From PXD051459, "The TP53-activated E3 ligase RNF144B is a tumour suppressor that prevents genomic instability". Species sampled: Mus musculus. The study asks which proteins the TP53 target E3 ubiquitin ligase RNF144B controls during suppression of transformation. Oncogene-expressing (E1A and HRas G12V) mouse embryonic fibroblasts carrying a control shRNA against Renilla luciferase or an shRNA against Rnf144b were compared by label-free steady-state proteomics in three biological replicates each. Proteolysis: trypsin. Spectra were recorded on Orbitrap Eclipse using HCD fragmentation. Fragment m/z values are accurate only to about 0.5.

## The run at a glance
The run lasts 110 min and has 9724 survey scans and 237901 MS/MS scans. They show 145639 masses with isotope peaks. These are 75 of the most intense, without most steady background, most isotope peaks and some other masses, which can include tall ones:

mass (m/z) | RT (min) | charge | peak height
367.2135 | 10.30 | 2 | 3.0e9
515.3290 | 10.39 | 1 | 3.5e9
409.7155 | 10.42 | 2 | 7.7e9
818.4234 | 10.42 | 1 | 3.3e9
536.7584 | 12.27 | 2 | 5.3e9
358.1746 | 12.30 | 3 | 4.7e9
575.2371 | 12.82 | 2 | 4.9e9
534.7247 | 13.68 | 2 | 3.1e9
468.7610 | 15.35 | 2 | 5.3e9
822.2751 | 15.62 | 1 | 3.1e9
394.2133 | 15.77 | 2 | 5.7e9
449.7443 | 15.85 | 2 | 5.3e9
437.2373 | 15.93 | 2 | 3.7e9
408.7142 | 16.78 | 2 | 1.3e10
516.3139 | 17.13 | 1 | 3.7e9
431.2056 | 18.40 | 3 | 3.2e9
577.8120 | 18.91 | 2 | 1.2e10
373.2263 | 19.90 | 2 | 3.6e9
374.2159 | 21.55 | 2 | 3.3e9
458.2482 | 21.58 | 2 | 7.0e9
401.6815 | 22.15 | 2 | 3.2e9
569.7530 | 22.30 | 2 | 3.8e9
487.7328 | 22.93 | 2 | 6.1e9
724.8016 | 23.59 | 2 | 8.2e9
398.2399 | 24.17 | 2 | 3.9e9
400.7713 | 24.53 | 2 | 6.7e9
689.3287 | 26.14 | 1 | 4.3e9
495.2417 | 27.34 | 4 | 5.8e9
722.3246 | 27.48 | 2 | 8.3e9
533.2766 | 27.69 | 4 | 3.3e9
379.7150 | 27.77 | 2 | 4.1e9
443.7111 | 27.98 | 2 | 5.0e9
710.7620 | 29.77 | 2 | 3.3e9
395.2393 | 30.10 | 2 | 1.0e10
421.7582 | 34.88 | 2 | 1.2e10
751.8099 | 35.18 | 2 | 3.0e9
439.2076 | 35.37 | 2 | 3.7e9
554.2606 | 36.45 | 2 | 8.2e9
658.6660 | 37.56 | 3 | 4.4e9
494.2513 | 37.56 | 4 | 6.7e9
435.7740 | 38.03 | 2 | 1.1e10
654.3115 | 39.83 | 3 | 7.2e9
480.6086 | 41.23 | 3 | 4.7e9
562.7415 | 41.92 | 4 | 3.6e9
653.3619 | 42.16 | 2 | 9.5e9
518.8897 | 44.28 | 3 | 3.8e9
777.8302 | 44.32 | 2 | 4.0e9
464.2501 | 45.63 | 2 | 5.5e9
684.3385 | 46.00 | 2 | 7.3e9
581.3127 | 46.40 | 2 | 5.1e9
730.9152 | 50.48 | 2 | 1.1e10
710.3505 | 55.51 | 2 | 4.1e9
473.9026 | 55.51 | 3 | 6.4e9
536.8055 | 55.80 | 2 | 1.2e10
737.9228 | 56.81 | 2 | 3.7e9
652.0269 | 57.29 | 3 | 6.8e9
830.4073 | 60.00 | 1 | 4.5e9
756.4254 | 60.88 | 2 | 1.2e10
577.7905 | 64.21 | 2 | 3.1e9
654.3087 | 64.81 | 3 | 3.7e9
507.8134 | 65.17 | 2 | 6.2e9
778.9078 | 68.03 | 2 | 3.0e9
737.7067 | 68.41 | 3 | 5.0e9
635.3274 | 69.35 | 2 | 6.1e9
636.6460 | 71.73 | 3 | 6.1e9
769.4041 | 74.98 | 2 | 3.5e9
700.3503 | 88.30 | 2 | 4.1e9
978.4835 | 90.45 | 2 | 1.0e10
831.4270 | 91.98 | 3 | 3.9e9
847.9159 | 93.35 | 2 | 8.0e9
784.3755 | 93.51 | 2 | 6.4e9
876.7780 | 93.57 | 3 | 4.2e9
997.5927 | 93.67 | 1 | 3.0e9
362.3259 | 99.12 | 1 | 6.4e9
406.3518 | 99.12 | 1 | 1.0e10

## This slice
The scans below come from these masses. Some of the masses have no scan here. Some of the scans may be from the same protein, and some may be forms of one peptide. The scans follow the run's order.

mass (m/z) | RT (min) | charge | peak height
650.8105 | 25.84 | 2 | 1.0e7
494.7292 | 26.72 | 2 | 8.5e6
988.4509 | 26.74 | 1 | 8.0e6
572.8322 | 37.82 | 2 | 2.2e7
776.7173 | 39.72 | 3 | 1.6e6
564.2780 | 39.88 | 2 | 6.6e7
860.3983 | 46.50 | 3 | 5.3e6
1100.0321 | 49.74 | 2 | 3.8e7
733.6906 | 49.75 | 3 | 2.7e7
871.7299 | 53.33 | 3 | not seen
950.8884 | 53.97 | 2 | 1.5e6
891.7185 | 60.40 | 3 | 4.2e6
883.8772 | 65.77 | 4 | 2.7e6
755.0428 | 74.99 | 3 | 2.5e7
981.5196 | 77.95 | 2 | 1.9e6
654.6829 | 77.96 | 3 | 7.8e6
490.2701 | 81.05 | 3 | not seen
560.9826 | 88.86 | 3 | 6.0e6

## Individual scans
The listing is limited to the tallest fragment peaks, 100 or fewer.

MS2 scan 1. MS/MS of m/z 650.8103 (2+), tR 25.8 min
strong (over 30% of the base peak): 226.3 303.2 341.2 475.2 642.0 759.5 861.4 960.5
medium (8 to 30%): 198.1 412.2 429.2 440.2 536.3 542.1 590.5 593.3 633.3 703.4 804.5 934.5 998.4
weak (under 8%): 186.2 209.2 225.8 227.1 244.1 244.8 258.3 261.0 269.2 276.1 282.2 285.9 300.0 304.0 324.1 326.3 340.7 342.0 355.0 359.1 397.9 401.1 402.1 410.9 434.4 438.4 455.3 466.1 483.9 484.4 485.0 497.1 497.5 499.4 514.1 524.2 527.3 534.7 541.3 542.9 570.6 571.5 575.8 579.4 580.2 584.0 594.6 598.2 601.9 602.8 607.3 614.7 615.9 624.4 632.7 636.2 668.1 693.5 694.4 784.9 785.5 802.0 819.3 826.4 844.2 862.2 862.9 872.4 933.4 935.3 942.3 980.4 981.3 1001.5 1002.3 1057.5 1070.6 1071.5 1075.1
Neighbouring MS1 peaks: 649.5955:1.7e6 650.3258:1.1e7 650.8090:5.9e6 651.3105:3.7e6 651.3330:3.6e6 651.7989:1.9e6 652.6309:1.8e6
Ion assignments: {"y2 +QR": 303.2, "y4 +GD": 475.2, "y5 +D": 590.5, "y6 +L": 703.4, "y7 +T": 804.5, "y8 +G": 861.4, "y9 +V": 960.5, "b2 +PQ": 226.3, "b3 +D": 341.2, "b4 +V": 440.2, "b8": 826.4, "b10 +GD": 998.4, "y10-H2O": 1057.5, "y11-H2O++": 593.3, "b2-NH3": 209.2, "b3-NH3": 324.1, "b6-H2O": 580.2, "b7-H2O": 693.5, "b10-H2O": 980.4, "a2": 198.1, "a4": 412.2, "precursor-H2O++": 642.0}
Sequence: PQDVGTLDGDQR 0.99
Protein: Opioid growth factor receptor (Ogfr, Q99PG2)

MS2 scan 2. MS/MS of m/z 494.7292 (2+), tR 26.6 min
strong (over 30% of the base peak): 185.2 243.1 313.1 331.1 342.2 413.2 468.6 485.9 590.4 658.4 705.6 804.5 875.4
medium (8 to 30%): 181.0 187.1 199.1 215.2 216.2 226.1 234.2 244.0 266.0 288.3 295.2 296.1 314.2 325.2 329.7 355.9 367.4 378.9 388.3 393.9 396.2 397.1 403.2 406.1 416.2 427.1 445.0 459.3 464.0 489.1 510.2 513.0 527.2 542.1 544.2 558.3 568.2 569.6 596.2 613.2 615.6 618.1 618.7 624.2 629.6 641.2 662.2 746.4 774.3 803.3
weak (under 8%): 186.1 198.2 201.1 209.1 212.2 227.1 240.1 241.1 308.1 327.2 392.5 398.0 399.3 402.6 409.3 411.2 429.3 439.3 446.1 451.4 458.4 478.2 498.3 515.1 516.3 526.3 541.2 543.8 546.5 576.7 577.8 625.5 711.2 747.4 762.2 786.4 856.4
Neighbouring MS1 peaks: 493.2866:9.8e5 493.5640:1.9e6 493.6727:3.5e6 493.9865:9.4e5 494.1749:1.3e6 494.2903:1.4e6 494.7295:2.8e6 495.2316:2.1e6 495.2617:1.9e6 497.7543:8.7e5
Ion assignments: {"y2 +TN": 234.2, "y3 +P": 331.1, "y7": 746.4, "b2 +NQ": 243.1, "b3 +V": 342.2, "b4 +A": 413.2, "b5 +M": 544.2, "b6 +N": 658.4, "b2-NH3": 226.1, "b3-NH3": 325.2, "b4-NH3": 396.2, "b5-H2O": 526.3, "b5-NH3": 527.2, "a2": 215.2, "a5": 516.3, "precursor-H2O++": 485.9, "y7 isotope": 747.4}
Sequence: NQVAMNPTN 0.99
Protein: Heat shock cognate 71 kDa protein (Hspa8, P63017) (or a close relative)

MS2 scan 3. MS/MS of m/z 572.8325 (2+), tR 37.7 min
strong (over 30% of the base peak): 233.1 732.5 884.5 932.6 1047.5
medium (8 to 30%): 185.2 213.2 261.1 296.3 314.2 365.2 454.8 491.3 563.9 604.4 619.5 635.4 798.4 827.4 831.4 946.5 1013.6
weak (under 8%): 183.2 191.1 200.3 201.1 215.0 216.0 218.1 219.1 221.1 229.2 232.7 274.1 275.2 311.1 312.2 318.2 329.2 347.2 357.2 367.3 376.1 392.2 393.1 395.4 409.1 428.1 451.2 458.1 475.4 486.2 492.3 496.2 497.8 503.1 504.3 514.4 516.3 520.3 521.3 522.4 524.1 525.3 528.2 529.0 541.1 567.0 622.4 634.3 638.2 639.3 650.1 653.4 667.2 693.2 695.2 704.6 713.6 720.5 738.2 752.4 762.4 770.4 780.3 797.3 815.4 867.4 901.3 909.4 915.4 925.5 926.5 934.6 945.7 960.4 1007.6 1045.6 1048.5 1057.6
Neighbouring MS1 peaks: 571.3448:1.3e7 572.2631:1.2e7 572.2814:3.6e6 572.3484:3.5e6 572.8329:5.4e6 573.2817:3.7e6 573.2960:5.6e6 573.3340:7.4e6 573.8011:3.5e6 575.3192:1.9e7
Ion assignments: nothing assigned
Sequence: unassigned

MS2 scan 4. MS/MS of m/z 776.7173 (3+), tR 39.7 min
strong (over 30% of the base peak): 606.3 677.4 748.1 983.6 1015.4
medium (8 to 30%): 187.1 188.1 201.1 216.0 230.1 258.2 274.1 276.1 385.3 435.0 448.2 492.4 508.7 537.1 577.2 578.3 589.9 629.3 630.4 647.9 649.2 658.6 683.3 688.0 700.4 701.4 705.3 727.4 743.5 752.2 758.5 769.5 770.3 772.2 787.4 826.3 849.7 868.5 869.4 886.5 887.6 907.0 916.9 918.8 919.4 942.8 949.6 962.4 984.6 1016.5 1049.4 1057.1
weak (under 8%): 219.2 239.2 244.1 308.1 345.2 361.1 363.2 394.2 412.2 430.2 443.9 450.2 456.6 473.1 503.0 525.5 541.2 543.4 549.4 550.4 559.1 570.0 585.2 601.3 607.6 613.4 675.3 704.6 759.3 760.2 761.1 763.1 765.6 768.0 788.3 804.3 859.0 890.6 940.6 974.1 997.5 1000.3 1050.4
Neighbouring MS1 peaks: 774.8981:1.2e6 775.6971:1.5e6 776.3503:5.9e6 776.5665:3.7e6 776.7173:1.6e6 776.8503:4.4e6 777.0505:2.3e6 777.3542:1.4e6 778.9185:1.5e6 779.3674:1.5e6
Ion assignments: {"y6": 758.5, "y7 +Q": 886.5, "y8 +P": 983.6, "y8++": 492.4, "y14++": 849.7, "y16++ +AN(deam)": 942.8, "y18++ +ND": 1057.1, "b2 +NT": 216.0, "y7-H2O": 868.5, "y15++ or b16++": 907.0, "y6 isotope": 759.3, "y8 isotope": 984.6}
Sequence: NTNDAN(deam)SC(cam)QIIIPQNQVNRK 0.40; alternatively NTNDANSC(cam)Q(deam)IIIPQNQVNRK 0.15; alternatively NTNDANSC(cam)QIIIPQN(deam)QVNRK 0.10; alternatively NTNDANSC(cam)QIIIPQNQVN(deam)RK 0.10
The peaks do not settle the modification site.
Protein: Rab GDP dissociation inhibitor beta (Gdi2, Q61598) (or a close relative), if the peptide is right

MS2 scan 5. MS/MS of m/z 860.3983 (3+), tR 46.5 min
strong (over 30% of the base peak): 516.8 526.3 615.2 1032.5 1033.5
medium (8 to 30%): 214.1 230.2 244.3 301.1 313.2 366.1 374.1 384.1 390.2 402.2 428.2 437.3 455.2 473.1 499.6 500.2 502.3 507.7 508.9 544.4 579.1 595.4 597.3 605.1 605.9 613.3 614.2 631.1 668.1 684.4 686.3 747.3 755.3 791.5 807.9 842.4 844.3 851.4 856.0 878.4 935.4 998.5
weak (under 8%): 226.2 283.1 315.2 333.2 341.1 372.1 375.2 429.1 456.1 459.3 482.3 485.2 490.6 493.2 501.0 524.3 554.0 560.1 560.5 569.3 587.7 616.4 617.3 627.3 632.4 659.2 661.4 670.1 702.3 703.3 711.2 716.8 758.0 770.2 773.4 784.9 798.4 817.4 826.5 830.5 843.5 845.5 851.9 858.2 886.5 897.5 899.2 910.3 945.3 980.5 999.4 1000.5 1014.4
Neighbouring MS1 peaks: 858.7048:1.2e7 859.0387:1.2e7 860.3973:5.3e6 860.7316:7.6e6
Ion assignments: {"y3 +GEK": 333.2, "y4 +G": 390.2, "y9": 791.5, "y10 +S": 878.4, "y11 +G": 935.4, "y12 +P": 1032.5, "y12++": 516.8, "y16++": 668.1, "b3 +SAA": 230.2, "b4 +A": 301.1, "b5 +T": 402.2, "b8 +AAA": 615.2, "b11 +SAA": 844.3, "b22++": 851.4, "y3-H2O": 315.2, "b4-H2O": 283.1, "b6-H2O": 455.2, "b7-H2O": 526.3, "b8-H2O": 597.3, "b9-H2O": 684.4, "b10-H2O": 755.3, "b13-H2O": 998.5, "b22-H2O++": 842.4, "b7 or b14++": 544.4, "b6-H2O isotope": 456.1, "b8 isotope": 616.4, "b13-H2O isotope": 999.4, "y12 isotope": 1033.5}
Sequence: SAAATAAASAATAASAASGSPGSGEGSAGGEK 0.99
Protein: Transcription intermediary factor 1-beta (Trim28, Q62318)

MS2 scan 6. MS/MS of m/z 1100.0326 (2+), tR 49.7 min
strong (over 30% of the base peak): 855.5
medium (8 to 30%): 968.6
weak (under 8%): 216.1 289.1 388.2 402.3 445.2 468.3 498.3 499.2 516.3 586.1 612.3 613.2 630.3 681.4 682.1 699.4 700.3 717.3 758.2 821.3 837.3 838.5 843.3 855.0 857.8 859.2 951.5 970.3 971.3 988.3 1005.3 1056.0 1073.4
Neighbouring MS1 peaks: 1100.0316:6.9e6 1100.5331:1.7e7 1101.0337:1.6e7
Ion assignments: {"y2 +NR": 289.1, "y7": 855.5, "y8 +I": 968.6, "b2 +NT": 216.1, "b4 +ND": 445.2, "b7 +ANS": 717.3, "b9 +C(cam)Q": 1005.3, "y7-NH3": 838.5, "b9-NH3": 988.3}
Sequence: NTNDANSC(cam)QIIIPQNQVNR 0.99
Protein: Rab GDP dissociation inhibitor beta (Gdi2, Q61598) (or a close relative)

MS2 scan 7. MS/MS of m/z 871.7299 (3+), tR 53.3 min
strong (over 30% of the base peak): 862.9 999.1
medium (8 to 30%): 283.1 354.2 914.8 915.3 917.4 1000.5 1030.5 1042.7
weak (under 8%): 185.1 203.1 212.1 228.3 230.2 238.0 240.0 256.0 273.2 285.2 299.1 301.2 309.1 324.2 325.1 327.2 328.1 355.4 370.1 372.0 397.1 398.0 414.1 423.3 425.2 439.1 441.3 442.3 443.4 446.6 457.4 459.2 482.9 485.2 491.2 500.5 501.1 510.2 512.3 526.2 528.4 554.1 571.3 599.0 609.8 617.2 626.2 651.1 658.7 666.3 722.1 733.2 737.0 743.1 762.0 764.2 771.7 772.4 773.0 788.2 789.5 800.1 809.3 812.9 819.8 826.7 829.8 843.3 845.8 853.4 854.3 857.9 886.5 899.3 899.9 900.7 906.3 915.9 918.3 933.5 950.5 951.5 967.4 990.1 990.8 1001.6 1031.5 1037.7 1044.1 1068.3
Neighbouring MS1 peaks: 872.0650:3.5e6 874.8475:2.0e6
Ion assignments: {"y4": 491.2, "y6 +HC(cam)": 788.2, "y7 +E": 917.4, "y8 +L": 1030.5, "y17++": 914.8, "y19++ +PA": 999.1, "y20++ +S": 1042.7, "b3 +AAS": 230.2, "b4 +A": 301.2, "b6 +AA": 443.4, "b4-H2O": 283.1, "b5-H2O": 354.2, "y7 isotope": 918.3, "y8 isotope": 1031.5}
Sequence: AASAAASSPAGGGGEAQELLEHC(cam)GVC(cam)R 0.99
Protein: Transcription intermediary factor 1-beta (Trim28, Q62318)

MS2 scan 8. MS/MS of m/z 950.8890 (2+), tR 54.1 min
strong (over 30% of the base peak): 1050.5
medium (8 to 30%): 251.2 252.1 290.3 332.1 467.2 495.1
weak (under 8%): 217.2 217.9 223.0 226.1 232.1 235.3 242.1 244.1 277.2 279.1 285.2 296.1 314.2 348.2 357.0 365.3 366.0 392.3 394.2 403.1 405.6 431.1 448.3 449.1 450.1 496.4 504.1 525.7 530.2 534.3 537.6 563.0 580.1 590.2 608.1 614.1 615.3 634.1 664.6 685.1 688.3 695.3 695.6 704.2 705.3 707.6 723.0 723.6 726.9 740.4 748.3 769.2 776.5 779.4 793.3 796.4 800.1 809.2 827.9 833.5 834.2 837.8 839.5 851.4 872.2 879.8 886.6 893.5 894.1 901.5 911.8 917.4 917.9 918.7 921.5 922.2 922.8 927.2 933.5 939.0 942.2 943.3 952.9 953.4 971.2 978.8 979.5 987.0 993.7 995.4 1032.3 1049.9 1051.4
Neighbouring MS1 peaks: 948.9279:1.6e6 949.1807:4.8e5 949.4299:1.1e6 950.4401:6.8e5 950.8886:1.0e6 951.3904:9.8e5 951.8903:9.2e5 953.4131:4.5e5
Ion assignments: {"y2 +N(deam)R": 290.3, "y6": 793.3, "y7 +C(cam)": 953.4, "y8 +P": 1050.5, "b3 +TDD": 332.1, "b4 +Y": 495.1, "b7 +LDQ": 851.4, "b3-H2O": 314.2, "b6-H2O": 705.3, "a4": 467.2, "y8 isotope": 1051.4}
Sequence: TDDYLDQPC(cam)C(cam)ETIN(deam)R 0.98
Protein: Rab GDP dissociation inhibitor beta (Gdi2, Q61598)

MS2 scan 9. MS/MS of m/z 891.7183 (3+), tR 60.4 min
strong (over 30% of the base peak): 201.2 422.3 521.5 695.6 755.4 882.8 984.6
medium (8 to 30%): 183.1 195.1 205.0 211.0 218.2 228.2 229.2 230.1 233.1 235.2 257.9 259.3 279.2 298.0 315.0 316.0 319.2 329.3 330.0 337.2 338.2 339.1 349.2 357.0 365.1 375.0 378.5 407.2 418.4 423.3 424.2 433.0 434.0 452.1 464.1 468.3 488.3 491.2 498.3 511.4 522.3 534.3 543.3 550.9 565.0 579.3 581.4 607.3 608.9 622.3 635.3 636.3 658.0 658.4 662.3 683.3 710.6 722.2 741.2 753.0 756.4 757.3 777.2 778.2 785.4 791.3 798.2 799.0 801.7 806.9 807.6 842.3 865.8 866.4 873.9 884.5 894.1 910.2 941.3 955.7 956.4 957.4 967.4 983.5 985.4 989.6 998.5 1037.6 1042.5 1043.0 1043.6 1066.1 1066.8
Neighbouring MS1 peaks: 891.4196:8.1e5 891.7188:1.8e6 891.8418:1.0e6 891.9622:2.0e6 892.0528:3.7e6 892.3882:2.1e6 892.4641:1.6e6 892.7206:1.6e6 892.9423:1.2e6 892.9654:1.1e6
Ion assignments: {"y4": 422.3, "y5 +V": 521.5, "y6 +H": 658.4, "y7 +P": 755.4, "y8 +E": 884.5, "y10 +SA": 1042.5, "y13++ +PYS": 695.6, "y14++ +D": 753.0, "y17++ +GSD": 882.8, "y19++ +GF": 984.6, "y20++ +Y": 1066.1, "b2 +EV": 229.2, "b5 +QEG": 543.3, "b9": 967.4, "b4-H2O": 468.3, "a2": 201.2, "y4 isotope": 423.3, "y5 isotope": 522.3, "y7 isotope": 756.4}
Sequence: EVQEGYGFGSDDPYSSAEPHVSGMK 0.99
Protein: Transcription intermediary factor 1-beta (Trim28, Q62318)

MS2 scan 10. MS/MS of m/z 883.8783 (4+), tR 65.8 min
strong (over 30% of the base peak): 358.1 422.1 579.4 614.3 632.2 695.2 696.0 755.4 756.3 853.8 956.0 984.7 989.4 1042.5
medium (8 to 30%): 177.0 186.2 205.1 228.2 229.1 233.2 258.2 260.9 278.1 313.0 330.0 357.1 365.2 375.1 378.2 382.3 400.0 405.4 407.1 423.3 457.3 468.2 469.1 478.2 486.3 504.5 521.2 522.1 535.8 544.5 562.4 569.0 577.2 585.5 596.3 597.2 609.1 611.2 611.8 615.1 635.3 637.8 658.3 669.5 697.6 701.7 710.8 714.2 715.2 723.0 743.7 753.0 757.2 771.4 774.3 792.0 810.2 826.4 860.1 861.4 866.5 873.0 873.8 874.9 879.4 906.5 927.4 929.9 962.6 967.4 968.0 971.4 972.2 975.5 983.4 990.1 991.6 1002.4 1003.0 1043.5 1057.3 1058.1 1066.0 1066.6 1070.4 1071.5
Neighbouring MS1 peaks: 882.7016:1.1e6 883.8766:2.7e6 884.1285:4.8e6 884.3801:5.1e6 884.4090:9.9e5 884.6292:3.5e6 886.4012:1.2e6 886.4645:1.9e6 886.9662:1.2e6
Against scan 9, this peptide measures about 859.35 Da heavier. The peaks in common include scan 9's y4, y5, y6, y7, y10, y19++ and y20++.
Ion assignments: {"y2 +MK": 278.1, "y4 +SG": 422.1, "y5 +V": 521.2, "y6 +H": 658.3, "y7 +P": 755.4, "y10 +SAE": 1042.5, "y16++": 853.8, "y18++ +FG": 956.0, "y19++ +G": 984.7, "y20++ +Y": 1066.0, "b7": 632.2, "b10 +PME": 989.4, "b7-H2O": 614.3, "b10-H2O": 971.4, "y4 isotope": 423.3, "b7-H2O isotope": 615.1, "y7 isotope": 756.3, "b10-H2O isotope": 972.2, "y10 isotope": 1043.5}
Sequence: QGSGSSQPMEVQEGYGFGSDDPYSSAEPHVSGMK 0.98
Protein: Transcription intermediary factor 1-beta (Trim28, Q62318)

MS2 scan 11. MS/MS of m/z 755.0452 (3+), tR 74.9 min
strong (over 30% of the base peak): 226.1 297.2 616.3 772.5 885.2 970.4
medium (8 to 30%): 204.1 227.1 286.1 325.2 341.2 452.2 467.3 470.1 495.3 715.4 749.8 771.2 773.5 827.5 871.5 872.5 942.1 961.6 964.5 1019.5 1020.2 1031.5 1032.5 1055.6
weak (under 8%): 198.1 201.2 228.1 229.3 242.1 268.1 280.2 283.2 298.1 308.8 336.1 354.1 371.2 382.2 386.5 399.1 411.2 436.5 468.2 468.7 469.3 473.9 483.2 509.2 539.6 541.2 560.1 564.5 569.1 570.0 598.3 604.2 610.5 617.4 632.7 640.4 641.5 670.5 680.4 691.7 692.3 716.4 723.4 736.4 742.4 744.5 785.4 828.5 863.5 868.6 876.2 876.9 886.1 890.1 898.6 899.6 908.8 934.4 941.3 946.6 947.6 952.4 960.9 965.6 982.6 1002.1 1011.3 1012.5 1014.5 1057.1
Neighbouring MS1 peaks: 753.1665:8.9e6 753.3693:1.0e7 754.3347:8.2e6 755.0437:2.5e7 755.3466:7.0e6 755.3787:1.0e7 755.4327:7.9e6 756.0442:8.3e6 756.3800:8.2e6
Ion assignments: {"y2 +GK": 204.1, "y3 +H": 341.2, "y4 +Q": 469.3, "y5 +F": 616.3, "y6 +V": 715.4, "y7 +G": 772.5, "y8 +V": 871.5, "y9 +C(cam)": 1031.5, "y13++": 742.4, "y14++ +G": 771.2, "y15++ +L": 827.5, "y16++ +D": 885.2, "y18++ +GI": 970.4, "y19++ +V": 1019.5, "b3 +GPA": 226.1, "b4 +V": 325.2, "b5 +G": 382.2, "b6 +I": 495.3, "b8 +DL": 723.4, "b11 +GTT": 982.6, "y4-NH3": 452.2, "y5-H2O": 598.3, "y9-NH3": 1014.5, "b10-H2O": 863.5, "b11-H2O": 964.5, "a3": 198.1, "a4": 297.2, "a6": 467.3, "y5 isotope": 617.4, "y6 isotope": 716.4, "y7 isotope": 773.5, "y8 isotope": 872.5, "b11-H2O isotope": 965.6}
Sequence: GPAVGIDLGTTYSC(cam)VGVFQHGK 0.99
Protein: Heat shock cognate 71 kDa protein (Hspa8, P63017)

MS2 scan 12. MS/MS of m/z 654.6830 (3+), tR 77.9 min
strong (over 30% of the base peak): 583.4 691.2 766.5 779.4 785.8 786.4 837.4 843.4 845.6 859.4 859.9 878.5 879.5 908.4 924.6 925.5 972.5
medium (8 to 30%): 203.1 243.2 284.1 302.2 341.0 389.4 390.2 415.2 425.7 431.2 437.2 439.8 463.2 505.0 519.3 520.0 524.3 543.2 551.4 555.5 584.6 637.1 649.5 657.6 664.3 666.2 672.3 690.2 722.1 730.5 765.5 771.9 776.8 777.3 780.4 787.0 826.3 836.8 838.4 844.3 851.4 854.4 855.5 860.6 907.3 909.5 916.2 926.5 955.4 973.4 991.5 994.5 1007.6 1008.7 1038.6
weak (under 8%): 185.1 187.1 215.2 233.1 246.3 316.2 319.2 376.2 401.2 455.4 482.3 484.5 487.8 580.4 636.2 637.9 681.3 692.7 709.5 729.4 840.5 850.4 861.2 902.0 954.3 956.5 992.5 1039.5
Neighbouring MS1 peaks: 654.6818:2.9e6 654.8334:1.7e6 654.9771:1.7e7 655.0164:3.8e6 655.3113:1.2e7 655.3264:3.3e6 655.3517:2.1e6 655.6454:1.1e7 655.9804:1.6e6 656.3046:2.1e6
Ion assignments: {"y3 +DGK": 319.2, "y4 +G": 376.2, "y7 +GEE": 691.2, "y8 +Y": 854.4, "y9 +A": 925.5, "y9++": 463.2, "y10 +L": 1038.6, "b4": 484.5, "b5 +V": 583.4, "b7++ +PP": 389.4, "b8 +F": 924.6, "y2-NH3": 187.1, "y3-NH3": 302.2, "y13-H2O++": 681.3, "b17++ or y9-NH3": 908.4, "b5 isotope": 584.6, "y8 isotope": 855.5, "y9 isotope": 926.5, "y10 isotope": 1039.5}
Sequence: RIITVPPFLAYGEEGDGK 0.99
Protein: Peptidyl-prolyl cis-trans isomerase FKBP9 (Fkbp9, Q9Z247)

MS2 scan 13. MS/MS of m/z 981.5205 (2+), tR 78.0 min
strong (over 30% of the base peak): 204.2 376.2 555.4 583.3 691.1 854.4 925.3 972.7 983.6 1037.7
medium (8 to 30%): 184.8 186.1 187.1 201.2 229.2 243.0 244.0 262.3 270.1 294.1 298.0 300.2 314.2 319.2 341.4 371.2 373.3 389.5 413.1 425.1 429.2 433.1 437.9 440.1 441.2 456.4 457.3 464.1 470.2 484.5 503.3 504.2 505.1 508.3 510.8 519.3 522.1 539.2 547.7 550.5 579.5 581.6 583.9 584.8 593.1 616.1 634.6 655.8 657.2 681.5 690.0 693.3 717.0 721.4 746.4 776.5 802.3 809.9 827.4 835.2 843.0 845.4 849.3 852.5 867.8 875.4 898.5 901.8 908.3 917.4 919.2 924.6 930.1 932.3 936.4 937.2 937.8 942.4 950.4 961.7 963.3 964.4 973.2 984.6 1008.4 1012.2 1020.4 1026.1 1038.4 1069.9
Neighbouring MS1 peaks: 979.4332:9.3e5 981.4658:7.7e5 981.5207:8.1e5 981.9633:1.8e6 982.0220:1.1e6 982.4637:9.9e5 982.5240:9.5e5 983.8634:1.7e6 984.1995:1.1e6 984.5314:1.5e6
The same neutral mass as scan 12, in a different charge state and at about the same time. Shared peaks include that scan's b5, b8, y3, y4, y7, y8, y9 and y10.
Ion assignments: {"y2 +GK": 204.2, "y3 +D": 319.2, "y4 +G": 376.2, "y7 +GEE": 691.1, "y8 +Y": 854.4, "y9 +A": 925.3, "y10 +L": 1038.4, "b2 +RI": 270.1, "b4 +IT": 484.5, "b5 +V": 583.3, "b8 +PPF": 924.6, "b9 +L": 1037.7, "y2-H2O": 186.1, "a4": 456.4, "precursor-H2O++": 972.7}
Sequence: RIITVPPFLAYGEEGDGK 0.99
Protein: Peptidyl-prolyl cis-trans isomerase FKBP9 (Fkbp9, Q9Z247)

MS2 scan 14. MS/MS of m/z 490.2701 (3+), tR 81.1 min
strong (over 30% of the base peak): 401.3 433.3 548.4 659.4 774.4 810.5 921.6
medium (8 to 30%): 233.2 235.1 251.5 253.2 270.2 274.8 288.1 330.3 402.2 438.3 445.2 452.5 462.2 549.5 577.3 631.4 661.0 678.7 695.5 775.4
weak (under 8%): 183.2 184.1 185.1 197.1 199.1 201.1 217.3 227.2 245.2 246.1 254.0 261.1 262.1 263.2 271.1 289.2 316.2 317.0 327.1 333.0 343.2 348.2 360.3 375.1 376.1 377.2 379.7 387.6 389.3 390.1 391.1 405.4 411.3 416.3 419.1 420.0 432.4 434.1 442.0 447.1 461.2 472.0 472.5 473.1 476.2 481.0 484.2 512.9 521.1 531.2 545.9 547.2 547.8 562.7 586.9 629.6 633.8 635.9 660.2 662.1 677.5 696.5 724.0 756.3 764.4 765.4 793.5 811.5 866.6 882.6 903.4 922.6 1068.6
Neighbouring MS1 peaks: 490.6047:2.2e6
Ion assignments: {"y2 +LR": 288.1, "y3 +L": 401.3, "y4 +F": 548.4, "y4++": 274.8, "y5 +F": 695.5, "y5++": 348.2, "y6 +N(deam)": 810.5, "y10++": 678.7, "b2 +IR": 270.2, "b3 +Y": 433.3, "b5 +PE": 659.4, "b5++": 330.3, "b6 +N(deam)": 774.4, "b7 +F": 921.6, "b8 +F": 1068.6, "b2-NH3": 253.2, "b3-NH3": 416.3, "b7-H2O++ or y10+++": 452.5, "y3 isotope": 402.2, "b3 isotope": 434.1, "y4 isotope": 549.5, "b5 isotope": 660.2, "y5 isotope": 696.5, "b6 isotope": 775.4, "y6 isotope": 811.5, "b7 isotope": 922.6}
Sequence: IRYPEN(deam)FFLLR 0.99
Protein: Serine/threonine-protein phosphatase PP1-alpha catalytic subunit (Ppp1ca, P62137)

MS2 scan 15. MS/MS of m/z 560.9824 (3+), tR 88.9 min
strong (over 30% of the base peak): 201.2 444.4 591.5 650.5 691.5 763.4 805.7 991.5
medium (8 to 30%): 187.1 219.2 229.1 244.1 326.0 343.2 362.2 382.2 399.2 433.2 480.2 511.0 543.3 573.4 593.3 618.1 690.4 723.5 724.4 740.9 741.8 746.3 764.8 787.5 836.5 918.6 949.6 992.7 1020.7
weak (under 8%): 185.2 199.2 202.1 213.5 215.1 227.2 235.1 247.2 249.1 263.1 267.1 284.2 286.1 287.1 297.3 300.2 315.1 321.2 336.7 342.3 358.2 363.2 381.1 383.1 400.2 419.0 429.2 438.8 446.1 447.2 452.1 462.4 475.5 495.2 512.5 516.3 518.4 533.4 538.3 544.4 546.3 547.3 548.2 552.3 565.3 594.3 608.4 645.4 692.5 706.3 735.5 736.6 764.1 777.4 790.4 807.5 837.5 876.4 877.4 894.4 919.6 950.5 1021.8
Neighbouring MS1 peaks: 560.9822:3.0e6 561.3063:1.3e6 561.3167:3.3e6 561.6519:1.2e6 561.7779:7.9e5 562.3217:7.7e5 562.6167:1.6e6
Ion assignments: {"y5": 608.4, "y6 +D": 723.5, "y6++": 362.2, "y7 +L": 836.5, "y8 +L": 949.6, "y8++": 475.5, "y9 +A": 1020.7, "y9++": 511.0, "y11++ +DV": 618.1, "y12++ +F": 691.5, "y13++ +V": 740.9, "b2 +SL": 201.2, "b3 +V": 300.2, "y2-NH3": 227.2, "y6 isotope": 724.4, "y7 isotope": 837.5, "y8 isotope": 950.5, "y9 isotope": 1021.8}
Sequence: SLVFDVALLDLHNPK 0.99
Protein: Peptidyl-prolyl cis-trans isomerase FKBP9 (Fkbp9, Q9Z247)

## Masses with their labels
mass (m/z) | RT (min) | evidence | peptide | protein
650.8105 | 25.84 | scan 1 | PQDVGTLDGDQR | Ogfr
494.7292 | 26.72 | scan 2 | NQVAMNPTN | Hspa8 (or a close relative)
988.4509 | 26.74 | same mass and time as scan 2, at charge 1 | NQVAMNPTN | Hspa8 (or a close relative)
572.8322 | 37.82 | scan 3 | unlabelled | -
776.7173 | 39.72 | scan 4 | NTNDAN(deam)SC(cam)QIIIPQNQVNRK (only a guess) | Gdi2 (or a close relative), if the peptide is right
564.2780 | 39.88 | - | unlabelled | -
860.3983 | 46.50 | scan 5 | SAAATAAASAATAASAASGSPGSGEGSAGGEK | Trim28
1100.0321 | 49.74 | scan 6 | NTNDANSC(cam)QIIIPQNQVNR | Gdi2 (or a close relative)
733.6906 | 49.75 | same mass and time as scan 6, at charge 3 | NTNDANSC(cam)QIIIPQNQVNR | Gdi2 (or a close relative)
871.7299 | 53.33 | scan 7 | AASAAASSPAGGGGEAQELLEHC(cam)GVC(cam)R | Trim28
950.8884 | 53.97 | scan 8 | TDDYLDQPC(cam)C(cam)ETIN(deam)R | Gdi2
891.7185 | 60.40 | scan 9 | EVQEGYGFGSDDPYSSAEPHVSGMK | Trim28
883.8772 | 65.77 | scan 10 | QGSGSSQPMEVQEGYGFGSDDPYSSAEPHVSGMK | Trim28
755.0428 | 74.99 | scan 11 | GPAVGIDLGTTYSC(cam)VGVFQHGK | Hspa8
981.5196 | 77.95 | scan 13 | RIITVPPFLAYGEEGDGK | Fkbp9
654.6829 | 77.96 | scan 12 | RIITVPPFLAYGEEGDGK | Fkbp9
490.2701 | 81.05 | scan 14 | IRYPEN(deam)FFLLR | Ppp1ca
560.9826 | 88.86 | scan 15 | SLVFDVALLDLHNPK | Fkbp9

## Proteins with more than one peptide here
- Scans 2 and 11: 2 peptides of Heat shock cognate 71 kDa protein (Hspa8, P63017). These scans cover residues 4-25 and 57-65 of its 646 residues. 1 of the peptides could also come from a close relative.
- Scans 5, 7, 9 and 10: 4 peptides of Transcription intermediary factor 1-beta (Trim28, Q62318). These scans cover residues 4-35, 44-70 and 436-469 of its 834 residues.
- Scans 6 and 8: 2 peptides of Rab GDP dissociation inhibitor beta (Gdi2, Q61598). These scans cover residues 194-208 and 310-328 of its 445 residues. 1 of the peptides could also come from a close relative. Scan 4 may belong here too.
- Scans 12, 13 and 15: 2 peptides of Peptidyl-prolyl cis-trans isomerase FKBP9 (Fkbp9, Q9Z247). These scans cover residues 219-236 and 243-257 of its 570 residues.